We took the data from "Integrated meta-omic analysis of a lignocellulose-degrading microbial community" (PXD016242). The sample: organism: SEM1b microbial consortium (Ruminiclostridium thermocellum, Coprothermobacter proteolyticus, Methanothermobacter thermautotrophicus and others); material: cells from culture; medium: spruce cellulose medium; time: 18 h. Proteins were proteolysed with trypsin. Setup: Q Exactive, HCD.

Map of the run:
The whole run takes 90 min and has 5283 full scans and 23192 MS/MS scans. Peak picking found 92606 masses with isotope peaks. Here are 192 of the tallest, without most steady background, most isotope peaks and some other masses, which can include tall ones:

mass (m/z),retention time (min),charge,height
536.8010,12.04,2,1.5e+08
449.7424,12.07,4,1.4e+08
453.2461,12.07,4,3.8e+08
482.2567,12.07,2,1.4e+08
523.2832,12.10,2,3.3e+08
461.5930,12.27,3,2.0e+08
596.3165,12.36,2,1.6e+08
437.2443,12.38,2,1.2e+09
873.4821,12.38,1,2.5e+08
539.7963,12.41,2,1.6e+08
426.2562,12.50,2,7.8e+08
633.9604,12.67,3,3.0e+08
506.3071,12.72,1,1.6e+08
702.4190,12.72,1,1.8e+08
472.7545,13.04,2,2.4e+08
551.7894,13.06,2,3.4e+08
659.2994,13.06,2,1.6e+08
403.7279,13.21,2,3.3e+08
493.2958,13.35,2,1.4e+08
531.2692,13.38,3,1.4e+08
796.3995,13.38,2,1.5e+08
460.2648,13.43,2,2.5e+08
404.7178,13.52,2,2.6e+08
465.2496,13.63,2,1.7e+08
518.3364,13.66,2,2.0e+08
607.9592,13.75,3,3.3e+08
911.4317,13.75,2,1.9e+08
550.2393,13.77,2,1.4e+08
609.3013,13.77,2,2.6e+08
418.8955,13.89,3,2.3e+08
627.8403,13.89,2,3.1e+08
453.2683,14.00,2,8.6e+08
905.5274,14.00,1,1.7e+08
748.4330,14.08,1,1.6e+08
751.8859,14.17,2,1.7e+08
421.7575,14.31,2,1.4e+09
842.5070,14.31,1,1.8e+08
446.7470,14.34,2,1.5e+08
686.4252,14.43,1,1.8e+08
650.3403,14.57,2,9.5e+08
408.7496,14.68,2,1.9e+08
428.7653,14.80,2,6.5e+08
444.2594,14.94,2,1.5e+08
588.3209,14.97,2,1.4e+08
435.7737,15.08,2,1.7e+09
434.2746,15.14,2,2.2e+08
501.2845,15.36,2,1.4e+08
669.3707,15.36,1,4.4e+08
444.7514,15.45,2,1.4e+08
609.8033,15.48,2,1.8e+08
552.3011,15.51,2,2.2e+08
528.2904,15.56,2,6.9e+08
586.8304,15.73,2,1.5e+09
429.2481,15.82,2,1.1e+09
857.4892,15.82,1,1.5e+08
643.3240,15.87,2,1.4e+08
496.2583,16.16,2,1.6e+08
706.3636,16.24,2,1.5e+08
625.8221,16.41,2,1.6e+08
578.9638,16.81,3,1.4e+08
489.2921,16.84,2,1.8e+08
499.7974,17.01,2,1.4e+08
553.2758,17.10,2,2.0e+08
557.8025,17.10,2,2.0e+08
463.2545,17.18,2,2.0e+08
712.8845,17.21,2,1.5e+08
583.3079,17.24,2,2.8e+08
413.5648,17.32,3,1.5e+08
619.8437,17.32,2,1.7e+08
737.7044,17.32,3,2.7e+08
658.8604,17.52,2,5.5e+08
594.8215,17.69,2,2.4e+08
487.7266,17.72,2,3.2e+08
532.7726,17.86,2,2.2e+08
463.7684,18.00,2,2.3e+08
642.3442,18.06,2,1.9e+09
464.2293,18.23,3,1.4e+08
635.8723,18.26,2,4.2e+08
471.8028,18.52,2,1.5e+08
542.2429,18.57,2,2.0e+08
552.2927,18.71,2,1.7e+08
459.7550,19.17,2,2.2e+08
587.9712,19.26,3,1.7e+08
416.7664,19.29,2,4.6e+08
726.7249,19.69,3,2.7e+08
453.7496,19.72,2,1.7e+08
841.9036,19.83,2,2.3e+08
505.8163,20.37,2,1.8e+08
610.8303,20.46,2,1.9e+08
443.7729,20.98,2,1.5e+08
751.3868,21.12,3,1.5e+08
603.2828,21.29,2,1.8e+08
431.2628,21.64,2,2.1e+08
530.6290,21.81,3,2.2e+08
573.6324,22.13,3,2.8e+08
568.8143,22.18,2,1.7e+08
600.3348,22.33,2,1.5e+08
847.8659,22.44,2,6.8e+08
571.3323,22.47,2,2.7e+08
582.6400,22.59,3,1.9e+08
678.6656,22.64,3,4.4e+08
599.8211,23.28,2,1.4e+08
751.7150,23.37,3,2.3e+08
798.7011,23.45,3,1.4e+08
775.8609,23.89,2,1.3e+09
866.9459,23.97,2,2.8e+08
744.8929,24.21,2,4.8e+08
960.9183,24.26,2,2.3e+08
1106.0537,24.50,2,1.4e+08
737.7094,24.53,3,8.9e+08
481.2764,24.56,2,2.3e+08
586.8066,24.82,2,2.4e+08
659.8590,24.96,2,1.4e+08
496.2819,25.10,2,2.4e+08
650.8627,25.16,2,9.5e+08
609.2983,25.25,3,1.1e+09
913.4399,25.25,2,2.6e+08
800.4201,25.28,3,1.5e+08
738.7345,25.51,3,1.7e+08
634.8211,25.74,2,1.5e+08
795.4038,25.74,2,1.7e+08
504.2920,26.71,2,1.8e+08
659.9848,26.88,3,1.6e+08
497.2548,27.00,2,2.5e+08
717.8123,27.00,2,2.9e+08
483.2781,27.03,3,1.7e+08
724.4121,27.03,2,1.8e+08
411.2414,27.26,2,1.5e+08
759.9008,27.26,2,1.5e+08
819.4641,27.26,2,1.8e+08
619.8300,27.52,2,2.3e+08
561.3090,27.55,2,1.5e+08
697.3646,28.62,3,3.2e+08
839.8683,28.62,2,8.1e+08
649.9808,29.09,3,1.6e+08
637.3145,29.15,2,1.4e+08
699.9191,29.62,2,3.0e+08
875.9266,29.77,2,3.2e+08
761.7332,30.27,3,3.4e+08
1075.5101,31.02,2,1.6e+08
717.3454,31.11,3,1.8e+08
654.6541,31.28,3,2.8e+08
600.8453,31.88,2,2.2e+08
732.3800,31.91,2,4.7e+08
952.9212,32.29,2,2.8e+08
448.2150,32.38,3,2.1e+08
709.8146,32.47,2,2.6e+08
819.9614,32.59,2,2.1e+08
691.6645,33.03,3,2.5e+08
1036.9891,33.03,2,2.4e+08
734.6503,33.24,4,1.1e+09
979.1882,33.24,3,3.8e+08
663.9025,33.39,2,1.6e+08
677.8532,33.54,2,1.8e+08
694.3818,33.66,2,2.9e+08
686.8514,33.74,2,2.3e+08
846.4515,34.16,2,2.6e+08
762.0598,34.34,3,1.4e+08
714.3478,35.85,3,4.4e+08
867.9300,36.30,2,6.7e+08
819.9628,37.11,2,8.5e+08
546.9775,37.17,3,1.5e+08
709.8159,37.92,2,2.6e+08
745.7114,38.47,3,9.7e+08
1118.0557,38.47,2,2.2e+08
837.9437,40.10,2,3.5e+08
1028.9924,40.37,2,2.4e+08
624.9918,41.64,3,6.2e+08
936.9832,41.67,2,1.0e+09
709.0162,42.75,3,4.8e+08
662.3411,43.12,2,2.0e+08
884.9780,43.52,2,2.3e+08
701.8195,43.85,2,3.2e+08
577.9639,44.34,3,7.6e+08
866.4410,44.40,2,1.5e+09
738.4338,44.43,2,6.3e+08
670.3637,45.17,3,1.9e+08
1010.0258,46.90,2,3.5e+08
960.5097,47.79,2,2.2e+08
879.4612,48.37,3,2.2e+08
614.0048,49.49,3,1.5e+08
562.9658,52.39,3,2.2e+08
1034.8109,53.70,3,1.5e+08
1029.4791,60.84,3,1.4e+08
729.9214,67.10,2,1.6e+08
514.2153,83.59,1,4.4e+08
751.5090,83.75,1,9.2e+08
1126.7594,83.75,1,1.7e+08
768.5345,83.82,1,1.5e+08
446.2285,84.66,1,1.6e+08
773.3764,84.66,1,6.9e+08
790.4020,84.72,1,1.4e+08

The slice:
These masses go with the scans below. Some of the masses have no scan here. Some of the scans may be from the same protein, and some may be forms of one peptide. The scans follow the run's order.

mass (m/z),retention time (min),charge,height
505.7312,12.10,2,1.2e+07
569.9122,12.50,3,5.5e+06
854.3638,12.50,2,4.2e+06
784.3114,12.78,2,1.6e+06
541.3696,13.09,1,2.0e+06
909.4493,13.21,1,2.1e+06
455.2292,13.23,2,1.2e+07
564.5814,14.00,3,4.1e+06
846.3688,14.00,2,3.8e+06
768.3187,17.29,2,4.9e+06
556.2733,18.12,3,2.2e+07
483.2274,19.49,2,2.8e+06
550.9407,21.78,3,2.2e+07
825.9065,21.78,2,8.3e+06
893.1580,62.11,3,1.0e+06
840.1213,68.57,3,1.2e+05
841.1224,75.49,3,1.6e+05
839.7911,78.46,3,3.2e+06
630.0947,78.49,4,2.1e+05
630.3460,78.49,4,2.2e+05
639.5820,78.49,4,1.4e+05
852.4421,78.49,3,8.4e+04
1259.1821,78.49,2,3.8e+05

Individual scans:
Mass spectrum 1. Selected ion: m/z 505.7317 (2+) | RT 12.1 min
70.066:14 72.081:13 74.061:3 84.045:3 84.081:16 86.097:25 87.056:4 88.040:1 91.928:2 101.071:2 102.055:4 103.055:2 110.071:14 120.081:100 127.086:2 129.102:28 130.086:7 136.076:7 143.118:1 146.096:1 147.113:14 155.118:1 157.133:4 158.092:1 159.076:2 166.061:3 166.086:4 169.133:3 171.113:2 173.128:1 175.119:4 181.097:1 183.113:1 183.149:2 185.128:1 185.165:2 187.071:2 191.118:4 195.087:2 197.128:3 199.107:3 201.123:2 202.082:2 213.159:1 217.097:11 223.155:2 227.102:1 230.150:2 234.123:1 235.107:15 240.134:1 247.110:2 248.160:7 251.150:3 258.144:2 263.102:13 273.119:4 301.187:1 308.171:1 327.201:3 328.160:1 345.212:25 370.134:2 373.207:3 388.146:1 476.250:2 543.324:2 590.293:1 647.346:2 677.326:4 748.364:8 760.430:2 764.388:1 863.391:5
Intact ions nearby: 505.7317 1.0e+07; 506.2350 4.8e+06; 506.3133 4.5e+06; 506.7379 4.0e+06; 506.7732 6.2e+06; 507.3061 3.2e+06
Ranked matches:
1. FDASNMPTK, probability 90%
From: 3-oxoacyl-[acyl-carrier-protein] synthase 2 (Cthe_0932, A3DDY7, Acetivibrio thermocellus)
Peak identities: 147.113: y1 | 248.160: y2 | 345.212: y3 | 476.250: y4 | 590.293: y5 | 677.326: y6 | 748.364: y7 | 863.391: y8 | 263.102: b2 | 129.102: y1-H2O | 130.086: y1-NH3 | 230.150: y2-H2O | 327.201: y3-H2O | 235.107: a2 | 159.076: int. AS | 171.113: int. PT-CO | 181.097: int. PT-H2O | 187.071: int. DA | 199.107: int. PT | 202.082: int. SN | 273.119: int. ASN | 388.146: int. DASN | 70.066: Imm-P | 74.061: Imm-T | 84.081: Imm-K-NH3 | 87.056: Imm-N | 88.040: Imm-D | 120.081: Imm-F

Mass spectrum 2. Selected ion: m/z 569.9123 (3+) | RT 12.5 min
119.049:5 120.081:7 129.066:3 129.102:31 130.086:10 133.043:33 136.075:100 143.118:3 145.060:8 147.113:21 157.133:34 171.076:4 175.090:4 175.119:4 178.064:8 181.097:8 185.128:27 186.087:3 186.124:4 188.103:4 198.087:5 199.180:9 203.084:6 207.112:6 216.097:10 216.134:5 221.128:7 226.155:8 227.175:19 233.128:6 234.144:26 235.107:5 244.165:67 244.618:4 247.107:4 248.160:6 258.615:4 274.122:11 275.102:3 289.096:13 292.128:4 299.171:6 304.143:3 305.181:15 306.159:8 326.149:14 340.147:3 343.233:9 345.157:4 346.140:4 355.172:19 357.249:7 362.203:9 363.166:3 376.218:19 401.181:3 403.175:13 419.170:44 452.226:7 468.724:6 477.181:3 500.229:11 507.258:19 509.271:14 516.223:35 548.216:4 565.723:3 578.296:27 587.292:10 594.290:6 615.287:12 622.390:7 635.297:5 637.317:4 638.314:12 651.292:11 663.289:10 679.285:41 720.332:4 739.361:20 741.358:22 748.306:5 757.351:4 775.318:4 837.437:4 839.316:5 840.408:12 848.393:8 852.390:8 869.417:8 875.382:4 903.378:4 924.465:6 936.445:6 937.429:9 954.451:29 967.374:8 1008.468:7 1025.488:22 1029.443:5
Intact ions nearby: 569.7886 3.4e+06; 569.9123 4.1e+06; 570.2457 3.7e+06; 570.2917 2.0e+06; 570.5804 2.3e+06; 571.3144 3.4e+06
Ranked matches:
1. RM(ox)DPYC(cam)QYAMAASK, probability 99%
From: 3-oxoacyl-[acyl-carrier-protein] synthase 2 (Cthe_0932, A3DDY7, Acetivibrio thermocellus)
Peak identities: 147.113: y1 | 234.144: y2 | 305.181: y3 | 376.218: y4 | 507.258: y5 | 578.296: y6 | 741.358: y7 | 869.417: y8 | 1029.443: y9 | 304.143: b2 | 419.170: b3 | 516.223: b4 | 258.615: b4^2 | 679.285: b5 | 340.147: b5^2 | 839.316: b6 | 967.374: b7 | 565.723: b8^2 | 129.102: y1-H2O | 130.086: y1-NH3 | 216.134: y2-H2O | 852.390: y8-NH3 | 355.172: b3-CH4SO | 452.226: b4-CH4SO | 615.287: b5-CH4SO | 775.318: b6-CH4SO | 903.378: b7-CH4SO | 651.292: a5 | 274.122: int. AMA | 345.157: int. AMAA | 363.166: int. QYA | 133.043: Imm-C(cam) | 136.075: Imm-Y

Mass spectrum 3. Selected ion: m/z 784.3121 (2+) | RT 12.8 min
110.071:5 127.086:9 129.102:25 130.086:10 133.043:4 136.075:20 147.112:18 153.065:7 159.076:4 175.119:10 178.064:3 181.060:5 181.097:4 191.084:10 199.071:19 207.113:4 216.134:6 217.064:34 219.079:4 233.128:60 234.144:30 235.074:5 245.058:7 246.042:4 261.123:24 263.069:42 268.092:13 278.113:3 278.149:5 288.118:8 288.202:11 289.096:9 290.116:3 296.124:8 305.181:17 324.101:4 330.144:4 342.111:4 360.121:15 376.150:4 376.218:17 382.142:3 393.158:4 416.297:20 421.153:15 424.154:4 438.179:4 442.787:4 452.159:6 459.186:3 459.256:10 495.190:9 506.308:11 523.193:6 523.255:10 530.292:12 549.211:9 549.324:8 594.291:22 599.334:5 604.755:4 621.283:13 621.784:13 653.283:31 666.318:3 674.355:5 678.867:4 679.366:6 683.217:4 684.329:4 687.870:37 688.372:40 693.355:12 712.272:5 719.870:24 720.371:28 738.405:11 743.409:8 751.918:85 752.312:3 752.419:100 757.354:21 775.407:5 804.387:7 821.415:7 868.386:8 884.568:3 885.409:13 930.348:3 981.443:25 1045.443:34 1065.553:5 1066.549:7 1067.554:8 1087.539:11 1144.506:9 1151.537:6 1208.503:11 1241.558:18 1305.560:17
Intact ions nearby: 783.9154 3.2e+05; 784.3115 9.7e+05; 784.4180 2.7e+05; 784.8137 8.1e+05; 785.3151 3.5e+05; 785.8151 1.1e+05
Compared with scan 2, this peptide measures about 140.11 Da lighter. Recurring here: scan 2's y1, y2, y3 and y4.
Ranked matches:
1. M(ox)DPYC(cam)QYAM(ox)AASK, probability 99%
From: 3-oxoacyl-[acyl-carrier-protein] synthase 2 (Cthe_0932, A3DDY7, Acetivibrio thermocellus)
Peak identities: 147.112: y1 | 234.144: y2 | 305.181: y3 | 376.218: y4 | 523.255: y5 | 594.291: y6 | 757.354: y7 | 885.409: y8 | 1045.443: y9 | 1208.503: y10 | 604.755: y10^2 | 1305.560: y11 | 653.283: y11^2 | 263.069: b2 | 360.121: b3 | 683.217: b5 | 129.102: y1-H2O | 130.086: y1-NH3 | 216.134: y2-H2O | 459.256: y5-CH4SO | 530.292: y6-CH4SO | 693.355: y7-CH4SO | 821.415: y8-CH4SO | 868.386: y8-NH3 | 981.443: y9-CH4SO | 1144.506: y10-CH4SO | 1241.558: y11-CH4SO | 621.283: y11-CH4SO^2 | 199.071: b2-CH4SO | 245.058: b2-H2O | 296.124: b3-CH4SO | 342.111: b3-H2O | 459.186: b4-CH4SO | 235.074: a2 | 752.312: prec-CH4SO^2 | 290.116: int. AM(ox)A | 376.150: int. DPY | 382.142: int. YAM(ox) | 421.153: int. PYC(cam) | 452.159: int. YC(cam)Q | 523.193: int. C(cam)QYA | 549.211: int. PYC(cam)Q | 712.272: int. PYC(cam)QY | 133.043: Imm-C(cam) | 136.075: Imm-Y | 621.784: y11-CH4SO^2 iso1

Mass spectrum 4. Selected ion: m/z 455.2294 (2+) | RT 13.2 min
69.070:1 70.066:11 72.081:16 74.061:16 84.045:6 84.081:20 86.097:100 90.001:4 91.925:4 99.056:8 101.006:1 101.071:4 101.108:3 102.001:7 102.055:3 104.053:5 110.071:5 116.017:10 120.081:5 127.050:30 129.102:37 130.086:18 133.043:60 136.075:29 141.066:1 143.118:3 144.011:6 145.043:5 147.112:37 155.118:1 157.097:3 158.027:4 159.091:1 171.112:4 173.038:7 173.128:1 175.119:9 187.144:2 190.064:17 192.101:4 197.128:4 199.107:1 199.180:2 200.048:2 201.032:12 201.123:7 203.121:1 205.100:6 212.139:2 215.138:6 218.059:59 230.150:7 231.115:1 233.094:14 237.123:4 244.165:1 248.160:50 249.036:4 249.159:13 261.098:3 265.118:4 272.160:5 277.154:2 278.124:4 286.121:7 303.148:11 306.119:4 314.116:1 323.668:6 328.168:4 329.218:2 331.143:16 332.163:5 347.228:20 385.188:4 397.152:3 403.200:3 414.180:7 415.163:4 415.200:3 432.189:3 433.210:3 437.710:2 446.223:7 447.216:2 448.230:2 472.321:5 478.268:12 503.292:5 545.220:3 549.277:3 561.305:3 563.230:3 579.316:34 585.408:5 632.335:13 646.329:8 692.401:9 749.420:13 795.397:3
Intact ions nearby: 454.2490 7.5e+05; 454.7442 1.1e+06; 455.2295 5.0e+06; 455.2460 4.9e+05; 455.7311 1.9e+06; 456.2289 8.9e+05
Ranked matches:
1. C(cam)GITMVTK, probability 99%
From: 3-oxoacyl-[acyl-carrier-protein] synthase 2 (Cthe_0932, A3DDY7, Acetivibrio thermocellus)
Peak identities: 147.112: y1 | 248.160: y2 | 347.228: y3 | 478.268: y4 | 579.316: y5 | 692.401: y6 | 749.420: y7 | 218.059: b2 | 331.143: b3 | 432.189: b4 | 563.230: b5 | 129.102: y1-H2O | 130.086: y1-NH3 | 230.150: y2-H2O | 329.218: y3-H2O | 561.305: y5-H2O | 200.048: b2-H2O | 414.180: b4-H2O | 545.220: b5-H2O | 133.043: a1 | 190.064: a2 | 303.148: a3 | 446.223: prec-H2O^2 | 143.118: int. GI-CO | 171.112: int. GI | 173.128: int. VT-CO | 187.144: int. IT-CO | 197.128: int. IT-H2O | 201.123: int. VT | 203.121: int. MV-CO | 205.100: int. TM-CO | 215.138: int. IT | 231.115: int. MV | 233.094: int. TM | 272.160: int. GIT | 332.163: int. TMV | 403.200: int. GITM | 433.210: int. TMVT | 72.081: Imm-V | 74.061: Imm-T | 84.081: Imm-K-NH3 | 86.097: Imm-L/I | 101.108: Imm-K | 104.053: Imm-M

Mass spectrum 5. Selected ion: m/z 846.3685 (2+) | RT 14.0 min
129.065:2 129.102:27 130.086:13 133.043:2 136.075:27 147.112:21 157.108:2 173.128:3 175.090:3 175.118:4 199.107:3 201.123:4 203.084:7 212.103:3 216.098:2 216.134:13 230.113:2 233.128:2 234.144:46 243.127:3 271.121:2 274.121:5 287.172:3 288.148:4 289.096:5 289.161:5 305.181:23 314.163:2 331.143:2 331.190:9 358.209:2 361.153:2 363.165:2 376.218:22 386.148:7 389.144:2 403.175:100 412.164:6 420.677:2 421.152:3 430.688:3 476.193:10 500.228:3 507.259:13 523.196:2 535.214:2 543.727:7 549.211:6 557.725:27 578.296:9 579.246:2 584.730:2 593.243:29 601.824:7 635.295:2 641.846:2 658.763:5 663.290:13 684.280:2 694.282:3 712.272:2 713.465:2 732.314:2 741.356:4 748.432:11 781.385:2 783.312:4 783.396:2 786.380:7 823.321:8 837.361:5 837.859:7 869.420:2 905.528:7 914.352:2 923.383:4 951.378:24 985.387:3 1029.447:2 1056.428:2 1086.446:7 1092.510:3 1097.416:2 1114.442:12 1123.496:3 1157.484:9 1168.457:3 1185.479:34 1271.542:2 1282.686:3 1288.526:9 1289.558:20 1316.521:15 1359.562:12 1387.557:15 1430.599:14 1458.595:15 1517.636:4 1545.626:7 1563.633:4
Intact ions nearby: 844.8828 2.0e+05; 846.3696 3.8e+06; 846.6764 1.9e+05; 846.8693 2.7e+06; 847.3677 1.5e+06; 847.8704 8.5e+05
Compared with scan 2, this peptide measures about 15.99 Da lighter. The peaks in common include that scan's y2, y3, y4, y5, y6, y7, y8 and y9. Shifted by that mass: scan 2's b2 to 288.148, b3 to 403.175, b4 to 500.228, b5 to 663.290, b6 to 823.321.
Ranked matches:
1. RMDPYC(cam)QYAMAASK, probability 99%
From: 3-oxoacyl-[acyl-carrier-protein] synthase 2 (Cthe_0932, A3DDY7, Acetivibrio thermocellus)
Peak identities: 147.112: y1 | 234.144: y2 | 305.181: y3 | 376.218: y4 | 507.259: y5 | 578.296: y6 | 741.356: y7 | 869.420: y8 | 1029.447: y9 | 1289.558: y11 | 288.148: b2 | 403.175: b3 | 500.228: b4 | 663.290: b5 | 823.321: b6 | 951.378: b7 | 476.193: b7^2 | 1114.442: b8 | 557.725: b8^2 | 1185.479: b9 | 593.243: b9^2 | 1316.521: b10 | 658.763: b10^2 | 1387.557: b11 | 694.282: b11^2 | 1458.595: b12 | 1545.626: b13 | 129.102: y1-H2O | 130.086: y1-NH3 | 216.134: y2-H2O | 287.172: y3-H2O | 358.209: y4-H2O | 1271.542: y11-H2O | 271.121: b2-NH3 | 386.148: b3-NH3 | 1097.416: b8-NH3 | 549.211: b8-NH3^2 | 1168.457: b9-NH3 | 584.730: b9-NH3^2 | 635.295: a5 | 923.383: a7 | 1086.446: a8 | 1157.484: a9 | 1288.526: a10 | 1359.562: a11 | 1430.599: a12 | 1517.636: a13 | 837.361: prec-H2O^2 | 837.859: prec-NH3^2 | 175.090: int. AM-CO | 203.084: int. AM | 212.103: int. AAS-H2O | 230.113: int. AAS | 274.121: int. AMA | 289.096: int. C(cam)Q | 361.153: int. MAAS | 363.165: int. QYA | 421.152: int. PYC(cam) | 523.196: int. C(cam)QYA | 712.272: int. PYC(cam)QY | 783.312: int. PYC(cam)QYA | 133.043: Imm-C(cam) | 136.075: Imm-Y

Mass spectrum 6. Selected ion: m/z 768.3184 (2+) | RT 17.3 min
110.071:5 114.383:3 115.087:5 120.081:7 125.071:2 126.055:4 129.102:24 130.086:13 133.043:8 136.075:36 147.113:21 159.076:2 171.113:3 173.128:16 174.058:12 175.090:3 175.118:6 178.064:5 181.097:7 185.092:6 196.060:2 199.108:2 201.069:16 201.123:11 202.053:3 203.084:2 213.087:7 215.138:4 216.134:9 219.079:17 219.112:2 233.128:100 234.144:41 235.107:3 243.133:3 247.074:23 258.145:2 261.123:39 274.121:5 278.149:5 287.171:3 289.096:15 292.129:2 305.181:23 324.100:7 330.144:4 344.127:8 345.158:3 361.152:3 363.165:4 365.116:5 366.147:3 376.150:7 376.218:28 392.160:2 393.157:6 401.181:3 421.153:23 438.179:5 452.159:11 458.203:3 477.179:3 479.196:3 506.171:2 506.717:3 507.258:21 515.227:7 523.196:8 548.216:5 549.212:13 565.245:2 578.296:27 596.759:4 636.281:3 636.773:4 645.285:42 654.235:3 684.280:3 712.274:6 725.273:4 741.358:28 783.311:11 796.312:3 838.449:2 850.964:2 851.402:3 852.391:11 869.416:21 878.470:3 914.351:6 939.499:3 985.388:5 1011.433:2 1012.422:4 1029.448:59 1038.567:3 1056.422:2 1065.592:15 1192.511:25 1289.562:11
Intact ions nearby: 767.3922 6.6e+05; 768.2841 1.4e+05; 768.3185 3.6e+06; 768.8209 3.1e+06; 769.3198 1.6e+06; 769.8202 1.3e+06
Relative to scan 3, this peptide measures about 31.99 Da lighter. The peaks in common include that scan's y1, y2, y3 and y4.
Ranked matches:
1. MDPYC(cam)QYAMAASK, probability 99%
From: 3-oxoacyl-[acyl-carrier-protein] synthase 2 (Cthe_0932, A3DDY7, Acetivibrio thermocellus)
Peak identities: 147.113: y1 | 234.144: y2 | 305.181: y3 | 376.218: y4 | 507.258: y5 | 578.296: y6 | 741.358: y7 | 869.416: y8 | 1029.448: y9 | 515.227: y9^2 | 1192.511: y10 | 596.759: y10^2 | 1289.562: y11 | 645.285: y11^2 | 247.074: b2 | 344.127: b3 | 129.102: y1-H2O | 130.086: y1-NH3 | 216.134: y2-H2O | 287.171: y3-H2O | 851.402: y8-H2O | 852.391: y8-NH3 | 1011.433: y9-H2O | 1012.422: y9-NH3 | 506.717: y9-NH3^2 | 636.281: y11-H2O^2 | 636.773: y11-NH3^2 | 219.079: a2 | 159.076: int. AS | 175.090: int. AM-CO | 185.092: int. DP-CO | 203.084: int. AM | 213.087: int. DP | 233.128: int. PY-CO | 235.107: int. YA | 261.123: int. PY | 274.121: int. AMA | 289.096: int. C(cam)Q | 292.129: int. QY | 324.100: int. YC(cam) | 345.158: int. AMAA | 361.152: int. MAAS | 363.165: int. QYA | 366.147: int. YAM | 376.150: int. DPY | 421.153: int. PYC(cam) | 452.159: int. YC(cam)Q | 523.196: int. C(cam)QYA | 549.212: int. PYC(cam)Q | 712.274: int. PYC(cam)QY | 783.311: int. PYC(cam)QYA | 133.043: Imm-C(cam) | 136.075: Imm-Y

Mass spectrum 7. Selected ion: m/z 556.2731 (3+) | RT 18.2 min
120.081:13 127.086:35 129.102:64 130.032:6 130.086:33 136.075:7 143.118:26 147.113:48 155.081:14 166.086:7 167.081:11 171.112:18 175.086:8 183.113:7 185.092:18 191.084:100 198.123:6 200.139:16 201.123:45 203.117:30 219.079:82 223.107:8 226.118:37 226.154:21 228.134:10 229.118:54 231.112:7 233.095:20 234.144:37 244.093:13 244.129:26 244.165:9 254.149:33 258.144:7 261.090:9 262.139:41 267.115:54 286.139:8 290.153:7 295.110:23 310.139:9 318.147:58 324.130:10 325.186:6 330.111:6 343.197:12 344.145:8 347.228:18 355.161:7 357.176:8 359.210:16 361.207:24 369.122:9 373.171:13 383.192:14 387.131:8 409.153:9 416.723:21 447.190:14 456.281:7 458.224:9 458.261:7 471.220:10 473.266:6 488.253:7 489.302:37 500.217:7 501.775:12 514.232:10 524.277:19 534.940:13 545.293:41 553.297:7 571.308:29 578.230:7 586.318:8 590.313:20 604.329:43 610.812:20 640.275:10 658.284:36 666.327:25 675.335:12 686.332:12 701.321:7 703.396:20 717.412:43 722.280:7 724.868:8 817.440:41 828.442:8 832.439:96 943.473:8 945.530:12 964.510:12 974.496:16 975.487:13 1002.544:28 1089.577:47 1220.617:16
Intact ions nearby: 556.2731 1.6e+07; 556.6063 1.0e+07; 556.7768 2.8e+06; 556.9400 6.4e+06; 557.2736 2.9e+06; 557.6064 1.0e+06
Ranked matches:
1. M(ox)AVEMSGLDLDKVDK, probability 99%
From: 3-oxoacyl-[acyl-carrier-protein] synthase 2 (Cthe_0932, A3DDY7, Acetivibrio thermocellus)
Peak identities: 147.113: y1 | 262.139: y2 | 361.207: y3 | 489.302: y4 | 604.329: y5 | 717.412: y6 | 359.210: y6^2 | 832.439: y7 | 416.723: y7^2 | 945.530: y8 | 473.266: y8^2 | 1002.544: y9 | 501.775: y9^2 | 1089.577: y10 | 545.293: y10^2 | 1220.617: y11 | 610.812: y11^2 | 675.335: y12^2 | 724.868: y13^2 | 219.079: b2 | 318.147: b3 | 447.190: b4 | 578.230: b5 | 722.280: b7 | 129.102: y1-H2O | 130.086: y1-NH3 | 244.129: y2-H2O | 343.197: y3-H2O | 586.318: y5-H2O | 666.327: y12-H2O^2 | 155.081: b2-CH4SO | 254.149: b3-CH4SO | 383.192: b4-CH4SO | 514.232: b5-CH4SO | 658.284: b7-CH4SO | 191.084: a2 | 290.153: a3 | 534.940: prec-CH4SO^3 | 143.118: int. AV-CO | 171.112: int. AV | 201.123: int. VE-CO | 229.118: int. VE | 233.095: int. EM-CO | 258.144: int. SGL | 261.090: int. EM | 286.139: int. GLD | 344.145: int. DLD | 373.171: int. SGLD | 456.281: int. LDKV | 458.224: int. DKVD

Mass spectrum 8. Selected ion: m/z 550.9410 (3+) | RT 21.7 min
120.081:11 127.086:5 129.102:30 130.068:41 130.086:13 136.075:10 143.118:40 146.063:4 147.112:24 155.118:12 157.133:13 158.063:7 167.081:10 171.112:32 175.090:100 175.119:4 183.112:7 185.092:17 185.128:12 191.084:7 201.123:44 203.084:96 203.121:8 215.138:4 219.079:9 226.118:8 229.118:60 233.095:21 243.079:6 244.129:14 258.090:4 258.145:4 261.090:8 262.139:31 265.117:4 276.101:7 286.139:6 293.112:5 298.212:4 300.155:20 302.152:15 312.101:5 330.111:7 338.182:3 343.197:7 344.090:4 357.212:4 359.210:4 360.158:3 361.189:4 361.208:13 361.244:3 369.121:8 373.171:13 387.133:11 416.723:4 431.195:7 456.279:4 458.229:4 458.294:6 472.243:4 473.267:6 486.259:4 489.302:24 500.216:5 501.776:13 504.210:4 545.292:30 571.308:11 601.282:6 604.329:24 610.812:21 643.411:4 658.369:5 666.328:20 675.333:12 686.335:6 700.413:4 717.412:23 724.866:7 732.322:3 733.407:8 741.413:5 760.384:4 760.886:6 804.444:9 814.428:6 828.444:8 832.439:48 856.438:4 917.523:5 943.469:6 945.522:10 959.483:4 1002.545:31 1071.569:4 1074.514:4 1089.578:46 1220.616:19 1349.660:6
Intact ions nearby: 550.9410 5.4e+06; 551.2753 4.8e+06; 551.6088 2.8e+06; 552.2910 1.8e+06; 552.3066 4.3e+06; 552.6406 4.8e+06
Relative to scan 7, the neutral mass is about 16.00 Da lighter. The peaks in common include scan 7's y9, y9^2, y10, y10^2, y11, y11^2, y12^2 and y13^2. Moved by the same mass: scan 7's b2 to 203.084, b3 to 302.152, b4 to 431.195.
Ranked matches:
1. MAVEMSGLDLDKVDK, probability 99%
From: 3-oxoacyl-[acyl-carrier-protein] synthase 2 (Cthe_0932, A3DDY7, Acetivibrio thermocellus)
Peak identities: 147.112: y1 | 262.139: y2 | 361.208: y3 | 489.302: y4 | 604.329: y5 | 717.412: y6 | 359.210: y6^2 | 832.439: y7 | 416.723: y7^2 | 945.522: y8 | 473.267: y8^2 | 1002.545: y9 | 501.776: y9^2 | 1089.578: y10 | 545.292: y10^2 | 1220.616: y11 | 610.812: y11^2 | 1349.660: y12 | 675.333: y12^2 | 724.866: y13^2 | 760.384: y14^2 | 203.084: b2 | 302.152: b3 | 431.195: b4 | 129.102: y1-H2O | 130.086: y1-NH3 | 244.129: y2-H2O | 343.197: y3-H2O | 814.428: y7-H2O | 1071.569: y10-H2O | 666.328: y12-H2O^2 | 686.335: b13-H2O^2 | 175.090: a2 | 143.118: int. AV-CO | 171.112: int. AV | 191.084: int. MS-CO | 201.123: int. VE-CO | 219.079: int. MS | 229.118: int. VE | 233.095: int. EM-CO | 243.079: int. EM-H2O | 258.090: int. MSG-H2O | 258.145: int. SGL | 261.090: int. EM | 276.101: int. MSG | 286.139: int. GLD | 300.155: int. AVE | 357.212: int. LDK | 360.158: int. VEM | 373.171: int. SGLD | 456.279: int. LDKV | 760.886: y14^2 iso1

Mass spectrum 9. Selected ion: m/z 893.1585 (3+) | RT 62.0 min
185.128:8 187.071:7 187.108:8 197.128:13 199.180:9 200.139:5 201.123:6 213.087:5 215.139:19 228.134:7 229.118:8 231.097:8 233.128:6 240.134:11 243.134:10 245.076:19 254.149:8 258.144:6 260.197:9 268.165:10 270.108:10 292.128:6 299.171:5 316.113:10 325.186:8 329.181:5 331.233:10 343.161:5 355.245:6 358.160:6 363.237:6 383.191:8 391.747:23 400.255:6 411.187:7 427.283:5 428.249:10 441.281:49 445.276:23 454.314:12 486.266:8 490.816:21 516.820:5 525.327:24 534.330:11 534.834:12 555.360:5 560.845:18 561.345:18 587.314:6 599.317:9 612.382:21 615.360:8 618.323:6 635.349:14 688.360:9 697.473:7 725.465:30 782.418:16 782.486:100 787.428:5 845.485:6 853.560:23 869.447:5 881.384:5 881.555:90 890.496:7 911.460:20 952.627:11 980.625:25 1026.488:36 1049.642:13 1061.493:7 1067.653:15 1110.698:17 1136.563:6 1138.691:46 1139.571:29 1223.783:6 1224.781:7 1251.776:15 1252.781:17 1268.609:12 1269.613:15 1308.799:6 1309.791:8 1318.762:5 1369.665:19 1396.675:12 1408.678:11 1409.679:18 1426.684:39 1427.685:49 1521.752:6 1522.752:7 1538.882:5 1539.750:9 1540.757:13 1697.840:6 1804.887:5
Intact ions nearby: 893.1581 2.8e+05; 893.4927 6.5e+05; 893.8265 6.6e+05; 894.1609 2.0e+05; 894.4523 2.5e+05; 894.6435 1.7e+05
Ranked matches:
1. RVVVTGLGVVSALGTEIDEFW(kyn)NAIK, probability 90%
From: 3-oxoacyl-[acyl-carrier-protein] synthase 2 (Cthe_0932, A3DDY7, Acetivibrio thermocellus)
Peak identities: 260.197: y2 | 331.233: y3 | 445.276: y4 | 635.349: y5 | 782.418: y6 | 911.460: y7 | 1026.488: y8 | 1139.571: y9 | 1268.609: y10 | 1369.665: y11 | 1426.684: y12 | 1697.840: y15 | 355.245: b3 | 454.314: b4 | 555.360: b5 | 612.382: b6 | 725.465: b7 | 363.237: b7^2 | 782.486: b8 | 391.747: b8^2 | 881.555: b9 | 441.281: b9^2 | 980.625: b10 | 490.816: b10^2 | 1067.653: b11 | 534.330: b11^2 | 1138.691: b12 | 1251.776: b13 | 1308.799: b14 | 1538.882: b16 | 428.249: y4-NH3 | 618.323: y5-NH3 | 1408.678: y12-H2O | 1521.752: y13-H2O | 1522.752: y13-NH3 | 1049.642: b11-H2O | 525.327: b11-H2O^2 | 560.845: b12-H2O^2 | 697.473: a7 | 853.560: a9 | 952.627: a10 | 1110.698: a12 | 1223.783: a13 | 185.128: int. AL | 187.108: int. VS | 201.123: int. VT | 213.087: int. TE-H2O | 215.139: int. EI-CO | 228.134: int. GLG | 229.118: int. ID | 231.097: int. TE | 240.134: int. VTG-H2O | 243.134: int. EI | 245.076: int. DE | 258.144: int. VTG | 299.171: int. NAI | 329.181: int. TGLG | 358.160: int. EID | 534.834: b11^2 iso1 | 561.345: b12-H2O^2 iso1 | 1224.781: a13 iso1 | 1252.781: b13 iso1 | 1269.613: y10 iso1 | 1309.791: b14 iso1 | 1409.679: y12-H2O iso1 | 1427.685: y12 iso1

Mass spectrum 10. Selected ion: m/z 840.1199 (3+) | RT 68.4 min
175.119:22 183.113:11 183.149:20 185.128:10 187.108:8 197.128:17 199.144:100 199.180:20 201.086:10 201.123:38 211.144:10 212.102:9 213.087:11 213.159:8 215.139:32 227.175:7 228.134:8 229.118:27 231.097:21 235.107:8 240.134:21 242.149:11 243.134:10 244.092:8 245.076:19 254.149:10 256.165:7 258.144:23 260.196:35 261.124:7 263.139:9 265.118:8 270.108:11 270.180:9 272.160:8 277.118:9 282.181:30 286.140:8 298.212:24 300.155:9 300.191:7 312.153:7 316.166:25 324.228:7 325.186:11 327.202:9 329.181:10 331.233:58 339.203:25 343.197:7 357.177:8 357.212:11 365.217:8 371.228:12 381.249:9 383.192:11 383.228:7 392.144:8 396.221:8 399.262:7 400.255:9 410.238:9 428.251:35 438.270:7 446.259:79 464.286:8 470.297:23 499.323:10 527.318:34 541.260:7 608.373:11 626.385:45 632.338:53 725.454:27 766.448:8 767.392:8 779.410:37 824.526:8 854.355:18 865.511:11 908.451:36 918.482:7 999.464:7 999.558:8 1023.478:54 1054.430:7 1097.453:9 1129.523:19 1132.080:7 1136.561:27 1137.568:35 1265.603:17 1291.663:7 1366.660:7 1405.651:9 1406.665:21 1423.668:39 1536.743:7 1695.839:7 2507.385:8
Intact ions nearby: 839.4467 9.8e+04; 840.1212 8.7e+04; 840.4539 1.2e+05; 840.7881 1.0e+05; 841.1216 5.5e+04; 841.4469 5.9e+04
Ranked matches:
1. VVVTGLGVVSALGTEIDEFWN(deam)AIK, probability 99%
From: 3-oxoacyl-[acyl-carrier-protein] synthase 2 (Cthe_0932, A3DDY7, Acetivibrio thermocellus)
Peak identities: 260.196: y2 | 331.233: y3 | 446.259: y4 | 632.338: y5 | 779.410: y6 | 908.451: y7 | 1023.478: y8 | 1136.561: y9 | 1265.603: y10 | 1366.660: y11 | 1423.668: y12 | 1536.743: y13 | 199.144: b2 | 298.212: b3 | 399.262: b4 | 626.385: b7 | 725.454: b8 | 824.526: b9 | 428.251: y4-H2O | 1405.651: y12-H2O | 381.249: b4-H2O | 438.270: b5-H2O | 608.373: b7-H2O | 183.113: int. VT-H2O | 185.128: int. AL | 187.108: int. VS | 201.123: int. VT | 213.087: int. TE-H2O | 215.139: int. EI-CO | 228.134: int. GLG | 229.118: int. ID | 231.097: int. TE | 240.134: int. VTG-H2O | 242.149: int. ALG | 243.134: int. EI | 245.076: int. DE | 254.149: int. TGL-H2O | 256.165: int. GVV | 258.144: int. VTG | 270.180: int. LGV | 272.160: int. TGL | 277.118: int. EF | 282.181: int. VVT-H2O | 300.155: int. N(deam)AI | 300.191: int. VVT | 327.202: int. GLGV | 329.181: int. TGLG | 343.197: int. GVVS | 357.212: int. VVTG | 371.228: int. VTGL | 392.144: int. DEF | 1137.568: y9 iso1

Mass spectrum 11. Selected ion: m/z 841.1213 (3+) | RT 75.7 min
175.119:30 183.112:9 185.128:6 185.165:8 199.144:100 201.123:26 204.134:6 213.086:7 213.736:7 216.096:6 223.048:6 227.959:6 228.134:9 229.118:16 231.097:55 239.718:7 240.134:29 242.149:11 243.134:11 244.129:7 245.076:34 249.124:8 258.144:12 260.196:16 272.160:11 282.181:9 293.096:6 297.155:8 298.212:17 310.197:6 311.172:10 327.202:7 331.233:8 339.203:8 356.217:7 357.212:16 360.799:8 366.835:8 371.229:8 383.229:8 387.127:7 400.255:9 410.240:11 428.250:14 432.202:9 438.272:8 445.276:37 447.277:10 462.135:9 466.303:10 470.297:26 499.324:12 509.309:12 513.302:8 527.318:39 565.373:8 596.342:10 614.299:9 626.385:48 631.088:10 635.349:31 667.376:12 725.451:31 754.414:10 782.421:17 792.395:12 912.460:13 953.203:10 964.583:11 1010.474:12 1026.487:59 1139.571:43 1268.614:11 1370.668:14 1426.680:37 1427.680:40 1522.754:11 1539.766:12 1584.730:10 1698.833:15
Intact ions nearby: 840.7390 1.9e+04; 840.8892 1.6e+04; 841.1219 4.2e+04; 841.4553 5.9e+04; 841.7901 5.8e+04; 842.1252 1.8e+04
Relative to scan 9, the neutral mass is about 156.11 Da lighter. Shared peaks include scan 9's y3, y4, y5, y6, y8, y9, y10 and y12. Moved by the same mass: that scan's b8 to 626.385 (b7 here), b9 to 725.451 (b8 here).
Ranked matches:
1. VVVTGLGVVSALGTEIDEFW(kyn)NAIK, probability 90%
From: 3-oxoacyl-[acyl-carrier-protein] synthase 2 (Cthe_0932, A3DDY7, Acetivibrio thermocellus)
Peak identities: 260.196: y2 | 331.233: y3 | 445.276: y4 | 635.349: y5 | 782.421: y6 | 1026.487: y8 | 1139.571: y9 | 1268.614: y10 | 1426.680: y12 | 1539.766: y13 | 199.144: b2 | 298.212: b3 | 626.385: b7 | 725.451: b8 | 428.250: y4-NH3 | 438.272: b5-H2O | 964.583: b11-H2O | 228.134: int. GLG | 240.134: int. VTG-H2O | 242.149: int. ALG | 258.144: int. VTG | 272.160: int. TGL | 327.202: int. GLGV | 357.212: int. VVTG | 371.229: int. VTGL | 1427.680: y12 iso1

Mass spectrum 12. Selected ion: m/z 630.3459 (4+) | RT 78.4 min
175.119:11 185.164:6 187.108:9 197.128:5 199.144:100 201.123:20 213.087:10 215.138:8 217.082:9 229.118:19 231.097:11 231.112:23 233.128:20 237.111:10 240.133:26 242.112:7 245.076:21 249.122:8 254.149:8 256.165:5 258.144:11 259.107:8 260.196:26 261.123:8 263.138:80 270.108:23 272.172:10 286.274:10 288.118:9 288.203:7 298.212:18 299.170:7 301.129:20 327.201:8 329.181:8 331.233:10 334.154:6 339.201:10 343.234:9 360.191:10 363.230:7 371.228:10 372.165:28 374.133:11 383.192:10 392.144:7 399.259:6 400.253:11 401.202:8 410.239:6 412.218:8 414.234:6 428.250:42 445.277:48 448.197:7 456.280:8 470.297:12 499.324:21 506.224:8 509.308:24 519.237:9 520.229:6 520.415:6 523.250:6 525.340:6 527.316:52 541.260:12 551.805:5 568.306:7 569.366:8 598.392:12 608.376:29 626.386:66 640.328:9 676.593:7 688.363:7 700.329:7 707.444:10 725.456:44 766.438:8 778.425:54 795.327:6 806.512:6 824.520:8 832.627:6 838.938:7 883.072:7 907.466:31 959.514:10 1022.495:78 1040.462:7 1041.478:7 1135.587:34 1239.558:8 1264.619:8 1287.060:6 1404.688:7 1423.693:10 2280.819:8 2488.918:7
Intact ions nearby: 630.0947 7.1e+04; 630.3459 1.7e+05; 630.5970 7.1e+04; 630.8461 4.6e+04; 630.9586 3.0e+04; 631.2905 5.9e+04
Ranked matches:
1. VVVTGLGVVSALGTEIDEFWNAIK selected as M+1, probability 99%
From: 3-oxoacyl-[acyl-carrier-protein] synthase 2 (Cthe_0932, A3DDY7, Acetivibrio thermocellus)
Peak identities: 260.196: y2 | 331.233: y3 | 445.277: y4 | 778.425: y6 | 907.466: y7 | 1022.495: y8 | 1135.587: y9 | 1264.619: y10 | 199.144: b2 | 298.212: b3 | 399.259: b4 | 456.280: b5 | 569.366: b6 | 626.386: b7 | 725.456: b8 | 824.520: b9 | 428.250: y4-NH3 | 1404.688: y12-H2O | 608.376: b7-H2O | 707.444: b8-H2O | 806.512: b9-H2O | 598.392: a7 | 187.108: int. VS | 201.123: int. VT | 213.087: int. TE-H2O | 217.082: int. DE-CO | 229.118: int. ID | 231.097: int. TE | 240.133: int. VTG-H2O | 245.076: int. DE | 256.165: int. GVV | 258.144: int. VTG | 270.108: int. GTE-H2O | 288.118: int. GTE | 299.170: int. NAI | 301.129: int. WN | 327.201: int. GLGV | 329.181: int. TGLG | 334.154: int. FW | 371.228: int. VTGL | 372.165: int. WNA | 374.133: int. DEF-H2O | 392.144: int. DEF | 401.202: int. LGTE | 448.197: int. FWN | 519.237: int. FWNA

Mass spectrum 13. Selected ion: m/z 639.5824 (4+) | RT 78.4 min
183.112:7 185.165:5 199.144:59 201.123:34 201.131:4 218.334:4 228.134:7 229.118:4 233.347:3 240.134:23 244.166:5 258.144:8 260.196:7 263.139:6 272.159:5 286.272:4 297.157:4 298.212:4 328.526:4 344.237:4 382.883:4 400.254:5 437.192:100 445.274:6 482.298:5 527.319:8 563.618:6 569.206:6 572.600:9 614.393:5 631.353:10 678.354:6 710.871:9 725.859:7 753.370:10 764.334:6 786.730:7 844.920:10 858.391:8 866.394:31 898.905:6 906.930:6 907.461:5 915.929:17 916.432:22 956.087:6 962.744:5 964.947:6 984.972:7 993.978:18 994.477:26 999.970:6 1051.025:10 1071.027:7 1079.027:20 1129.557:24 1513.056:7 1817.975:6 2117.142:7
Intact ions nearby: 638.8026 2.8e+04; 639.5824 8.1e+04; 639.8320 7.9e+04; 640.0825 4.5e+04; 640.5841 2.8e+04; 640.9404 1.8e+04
Ranked matches:
1. VVVTGLGVVSALGTEIDEFWNAIK and a calcium ion in place of two protons (+37.947 Da), position not fixed by the fragments, probability 40%
From: 3-oxoacyl-[acyl-carrier-protein] synthase 2 (Cthe_0932, A3DDY7, Acetivibrio thermocellus), if the peptide is right
Peak identities: 260.196: y2 | 445.274: y4 | 631.353: y5 | 907.461: y7 | 866.394: y15^2 | 915.929: y16^2 | 993.978: y18^2 | 1079.027: y20^2 | 1129.557: y21^2 | 199.144: b2 | 298.212: b3 | 906.930: y16-H2O^2 | 984.972: y18-H2O^2 | 228.134: int. GLG | 240.134: int. VTG-H2O | 258.144: int. VTG | 272.159: int. TGL | 916.432: y16^2 iso1 | 994.477: y18^2 iso1

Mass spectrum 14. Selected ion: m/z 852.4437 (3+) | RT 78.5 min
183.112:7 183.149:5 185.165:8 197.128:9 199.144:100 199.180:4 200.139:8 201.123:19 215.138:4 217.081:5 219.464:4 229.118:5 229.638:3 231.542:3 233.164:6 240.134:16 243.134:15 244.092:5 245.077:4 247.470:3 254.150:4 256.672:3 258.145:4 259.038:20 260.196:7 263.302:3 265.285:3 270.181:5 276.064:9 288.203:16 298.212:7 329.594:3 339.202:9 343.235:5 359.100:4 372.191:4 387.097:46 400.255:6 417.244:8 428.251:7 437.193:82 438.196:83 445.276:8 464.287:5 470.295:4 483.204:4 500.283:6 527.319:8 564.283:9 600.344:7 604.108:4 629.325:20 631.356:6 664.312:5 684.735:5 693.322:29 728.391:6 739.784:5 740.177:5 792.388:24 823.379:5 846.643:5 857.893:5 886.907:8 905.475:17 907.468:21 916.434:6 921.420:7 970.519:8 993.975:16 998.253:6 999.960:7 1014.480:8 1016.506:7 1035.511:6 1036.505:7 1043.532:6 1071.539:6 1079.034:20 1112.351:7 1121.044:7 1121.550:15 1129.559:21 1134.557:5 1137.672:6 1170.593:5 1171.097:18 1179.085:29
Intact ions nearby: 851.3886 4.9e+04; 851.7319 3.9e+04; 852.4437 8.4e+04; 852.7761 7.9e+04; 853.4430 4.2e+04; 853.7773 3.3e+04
Ranked matches:
1. VVVTGLGVVSALGTEIDEFWNAIK with a potassium ion in place of a proton (+37.956 Da); the site is not settled, probability 40%
From: 3-oxoacyl-[acyl-carrier-protein] synthase 2 (Cthe_0932, A3DDY7, Acetivibrio thermocellus), if the peptide is right
Peak identities: 260.196: y2 | 445.276: y4 | 631.356: y5 | 907.468: y7 | 993.975: y18^2 | 1079.034: y20^2 | 1129.559: y21^2 | 1179.085: y22^2 | 199.144: b2 | 298.212: b3 | 428.251: y4-NH3 | 857.893: y15-NH3^2 | 1121.044: y21-NH3^2 | 240.134: int. VTG-H2O | 258.145: int. VTG | 270.181: int. LGV | 1121.550: y21-NH3^2 iso1

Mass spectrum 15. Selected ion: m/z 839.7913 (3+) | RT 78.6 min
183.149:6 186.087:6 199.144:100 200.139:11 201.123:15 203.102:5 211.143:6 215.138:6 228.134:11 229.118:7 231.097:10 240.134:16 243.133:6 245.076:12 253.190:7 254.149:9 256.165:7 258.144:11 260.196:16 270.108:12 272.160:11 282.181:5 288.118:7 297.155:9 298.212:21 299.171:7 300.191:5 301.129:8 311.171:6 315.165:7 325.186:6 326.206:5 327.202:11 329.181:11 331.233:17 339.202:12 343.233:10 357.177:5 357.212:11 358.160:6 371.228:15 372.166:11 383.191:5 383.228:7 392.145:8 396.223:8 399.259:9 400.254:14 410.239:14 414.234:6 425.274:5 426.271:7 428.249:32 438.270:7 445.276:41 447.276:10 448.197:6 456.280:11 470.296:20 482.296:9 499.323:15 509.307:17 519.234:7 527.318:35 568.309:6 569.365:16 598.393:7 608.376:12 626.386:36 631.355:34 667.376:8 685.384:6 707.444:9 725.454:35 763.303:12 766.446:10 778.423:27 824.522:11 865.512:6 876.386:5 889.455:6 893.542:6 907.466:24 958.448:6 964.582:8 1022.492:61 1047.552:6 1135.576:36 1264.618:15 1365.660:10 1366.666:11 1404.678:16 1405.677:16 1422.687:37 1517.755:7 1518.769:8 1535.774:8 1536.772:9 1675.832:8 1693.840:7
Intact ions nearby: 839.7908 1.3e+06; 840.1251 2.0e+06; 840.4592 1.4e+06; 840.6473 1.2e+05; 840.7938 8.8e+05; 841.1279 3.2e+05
Relative to scan 10, the neutral mass is about 0.99 Da lighter. The peaks in common include that scan's b2, b3, b4, b7, b8, b9, y2 and y3. Moved by the same mass: that scan's y4 to 445.276, y5 to 631.355, y6 to 778.423, y7 to 907.466, y8 to 1022.492.
Ranked matches:
1. VVVTGLGVVSALGTEIDEFWNAIK, probability 99%
From: 3-oxoacyl-[acyl-carrier-protein] synthase 2 (Cthe_0932, A3DDY7, Acetivibrio thermocellus)
Peak identities: 260.196: y2 | 331.233: y3 | 445.276: y4 | 631.355: y5 | 778.423: y6 | 907.466: y7 | 1022.492: y8 | 1135.576: y9 | 1264.618: y10 | 1365.660: y11 | 1422.687: y12 | 1535.774: y13 | 1693.840: y15 | 199.144: b2 | 298.212: b3 | 399.259: b4 | 456.280: b5 | 569.365: b6 | 626.386: b7 | 725.454: b8 | 824.522: b9 | 428.249: y4-NH3 | 889.455: y7-H2O | 1404.678: y12-H2O | 1517.755: y13-H2O | 1675.832: y15-H2O | 438.270: b5-H2O | 608.376: b7-H2O | 707.444: b8-H2O | 893.542: b10-H2O | 964.582: b11-H2O | 598.393: a7 | 186.087: int. NA | 201.123: int. VT | 203.102: int. TE-CO | 215.138: int. EI-CO | 228.134: int. GLG | 229.118: int. ID | 231.097: int. TE | 240.134: int. VTG-H2O | 243.133: int. EI | 245.076: int. DE | 254.149: int. TGL-H2O | 256.165: int. GVV | 258.144: int. VTG | 270.108: int. GTE-H2O | 272.160: int. TGL | 282.181: int. VVT-H2O | 288.118: int. GTE | 299.171: int. NAI | 300.191: int. VVT | 301.129: int. WN | 327.202: int. GLGV | 329.181: int. TGLG | 357.212: int. VVTG | 358.160: int. EID | 371.228: int. VTGL | 372.166: int. WNA | 392.145: int. DEF | 448.197: int. FWN | 519.234: int. FWNA | 1366.666: y11 iso1 | 1405.677: y12-H2O iso1 | 1518.769: y13-H2O iso1 | 1536.772: y13 iso1

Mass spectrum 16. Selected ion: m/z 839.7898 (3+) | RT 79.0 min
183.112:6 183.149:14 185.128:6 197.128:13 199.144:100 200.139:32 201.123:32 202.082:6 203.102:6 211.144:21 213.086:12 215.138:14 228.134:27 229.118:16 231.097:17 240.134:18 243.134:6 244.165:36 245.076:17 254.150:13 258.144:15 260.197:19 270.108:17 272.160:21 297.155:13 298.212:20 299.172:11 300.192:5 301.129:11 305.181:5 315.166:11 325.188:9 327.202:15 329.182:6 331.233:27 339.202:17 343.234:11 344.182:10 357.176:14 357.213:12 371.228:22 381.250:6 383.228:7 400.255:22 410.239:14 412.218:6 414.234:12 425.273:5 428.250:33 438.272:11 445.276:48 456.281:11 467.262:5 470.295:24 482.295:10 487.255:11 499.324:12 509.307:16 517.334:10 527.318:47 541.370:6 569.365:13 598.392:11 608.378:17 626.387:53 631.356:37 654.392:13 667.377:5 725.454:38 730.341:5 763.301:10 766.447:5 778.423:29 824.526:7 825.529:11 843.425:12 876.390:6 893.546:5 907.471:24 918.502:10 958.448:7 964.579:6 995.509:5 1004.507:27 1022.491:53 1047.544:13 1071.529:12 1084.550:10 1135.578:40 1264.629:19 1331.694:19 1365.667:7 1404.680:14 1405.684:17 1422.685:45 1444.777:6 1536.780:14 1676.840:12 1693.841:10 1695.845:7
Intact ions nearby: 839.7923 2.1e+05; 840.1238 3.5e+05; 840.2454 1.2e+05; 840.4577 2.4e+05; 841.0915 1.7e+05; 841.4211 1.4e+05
The same precursor as scan 15 and at about the same time. Recurring here: scan 15's y6, y7, y8, y9, y10, y11, y12 and y15.
Ranked matches:
1. VVVTGLGVVSALGTEIDEFWNAIK, probability 99%
From: 3-oxoacyl-[acyl-carrier-protein] synthase 2 (Cthe_0932, A3DDY7, Acetivibrio thermocellus)
Peak identities: 260.197: y2 | 331.233: y3 | 445.276: y4 | 631.356: y5 | 778.423: y6 | 907.471: y7 | 1022.491: y8 | 1135.578: y9 | 1264.629: y10 | 1365.667: y11 | 1422.685: y12 | 1693.841: y15 | 199.144: b2 | 298.212: b3 | 456.281: b5 | 569.365: b6 | 626.387: b7 | 725.454: b8 | 824.526: b9 | 428.250: y4-NH3 | 1404.680: y12-H2O | 381.250: b4-H2O | 438.272: b5-H2O | 608.378: b7-H2O | 893.546: b10-H2O | 964.579: b11-H2O | 541.370: a6 | 598.392: a7 | 183.112: int. VT-H2O | 185.128: int. AL | 201.123: int. VT | 203.102: int. TE-CO | 213.086: int. TE-H2O | 215.138: int. EI-CO | 228.134: int. GLG | 229.118: int. ID | 231.097: int. TE | 240.134: int. VTG-H2O | 243.134: int. EI | 245.076: int. DE | 254.150: int. TGL-H2O | 258.144: int. VTG | 272.160: int. TGL | 299.172: int. NAI | 300.192: int. VVT | 301.129: int. WN | 327.202: int. GLGV | 329.182: int. TGLG | 344.182: int. TEI | 357.213: int. VVTG | 371.228: int. VTGL | 1405.684: y12-H2O iso1

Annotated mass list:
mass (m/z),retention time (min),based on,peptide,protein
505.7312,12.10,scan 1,FDASNMPTK,3-oxoacyl-[acyl-carrier-protein] synthase 2 (A3DDY7)
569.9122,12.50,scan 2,RM(ox)DPYC(cam)QYAMAASK,3-oxoacyl-[acyl-carrier-protein] synthase 2 (A3DDY7)
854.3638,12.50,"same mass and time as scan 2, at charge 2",RM(ox)DPYC(cam)QYAMAASK,3-oxoacyl-[acyl-carrier-protein] synthase 2 (A3DDY7)
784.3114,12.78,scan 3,M(ox)DPYC(cam)QYAM(ox)AASK,3-oxoacyl-[acyl-carrier-protein] synthase 2 (A3DDY7)
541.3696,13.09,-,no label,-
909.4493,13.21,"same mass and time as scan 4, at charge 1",C(cam)GITMVTK,3-oxoacyl-[acyl-carrier-protein] synthase 2 (A3DDY7)
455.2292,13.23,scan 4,C(cam)GITMVTK,3-oxoacyl-[acyl-carrier-protein] synthase 2 (A3DDY7)
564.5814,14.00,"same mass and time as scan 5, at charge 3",RMDPYC(cam)QYAMAASK,3-oxoacyl-[acyl-carrier-protein] synthase 2 (A3DDY7)
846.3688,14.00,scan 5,RMDPYC(cam)QYAMAASK,3-oxoacyl-[acyl-carrier-protein] synthase 2 (A3DDY7)
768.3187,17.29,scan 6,MDPYC(cam)QYAMAASK,3-oxoacyl-[acyl-carrier-protein] synthase 2 (A3DDY7)
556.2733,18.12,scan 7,M(ox)AVEMSGLDLDKVDK,3-oxoacyl-[acyl-carrier-protein] synthase 2 (A3DDY7)
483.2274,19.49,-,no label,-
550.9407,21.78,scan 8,MAVEMSGLDLDKVDK,3-oxoacyl-[acyl-carrier-protein] synthase 2 (A3DDY7)
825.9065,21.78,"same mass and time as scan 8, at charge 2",MAVEMSGLDLDKVDK,3-oxoacyl-[acyl-carrier-protein] synthase 2 (A3DDY7)
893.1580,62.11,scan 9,RVVVTGLGVVSALGTEIDEFW(kyn)NAIK,3-oxoacyl-[acyl-carrier-protein] synthase 2 (A3DDY7)
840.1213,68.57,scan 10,VVVTGLGVVSALGTEIDEFWN(deam)AIK,3-oxoacyl-[acyl-carrier-protein] synthase 2 (A3DDY7)
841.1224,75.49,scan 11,VVVTGLGVVSALGTEIDEFW(kyn)NAIK,3-oxoacyl-[acyl-carrier-protein] synthase 2 (A3DDY7)
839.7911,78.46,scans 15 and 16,VVVTGLGVVSALGTEIDEFWNAIK,3-oxoacyl-[acyl-carrier-protein] synthase 2 (A3DDY7)
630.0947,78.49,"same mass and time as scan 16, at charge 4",VVVTGLGVVSALGTEIDEFWNAIK,3-oxoacyl-[acyl-carrier-protein] synthase 2 (A3DDY7)
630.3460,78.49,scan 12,VVVTGLGVVSALGTEIDEFWNAIK selected as M+1,3-oxoacyl-[acyl-carrier-protein] synthase 2 (A3DDY7)
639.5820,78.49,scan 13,"VVVTGLGVVSALGTEIDEFWNAIK, carrying a calcium ion in place of two protons (+37.947 Da) at an undetermined site (only a guess)","3-oxoacyl-[acyl-carrier-protein] synthase 2 (A3DDY7), if the peptide is right"
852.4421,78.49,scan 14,VVVTGLGVVSALGTEIDEFWNAIK + a potassium ion in place of a proton (+37.956 Da) (site open) (only a guess),"3-oxoacyl-[acyl-carrier-protein] synthase 2 (A3DDY7), if the peptide is right"
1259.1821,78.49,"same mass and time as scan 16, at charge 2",VVVTGLGVVSALGTEIDEFWNAIK,3-oxoacyl-[acyl-carrier-protein] synthase 2 (A3DDY7)

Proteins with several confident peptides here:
- Scans 1, 2, 3, 4, 5, 6, 7, 8, 9, 10, 11, 12, 15 and 16: 7 peptides of 3-oxoacyl-[acyl-carrier-protein] synthase 2 (Cthe_0932, A3DDY7, Acetivibrio thermocellus). These scans cover residues 4-28, 32-48 and 69-97 of its 411 residues. Scans 13 and 14 may belong here too.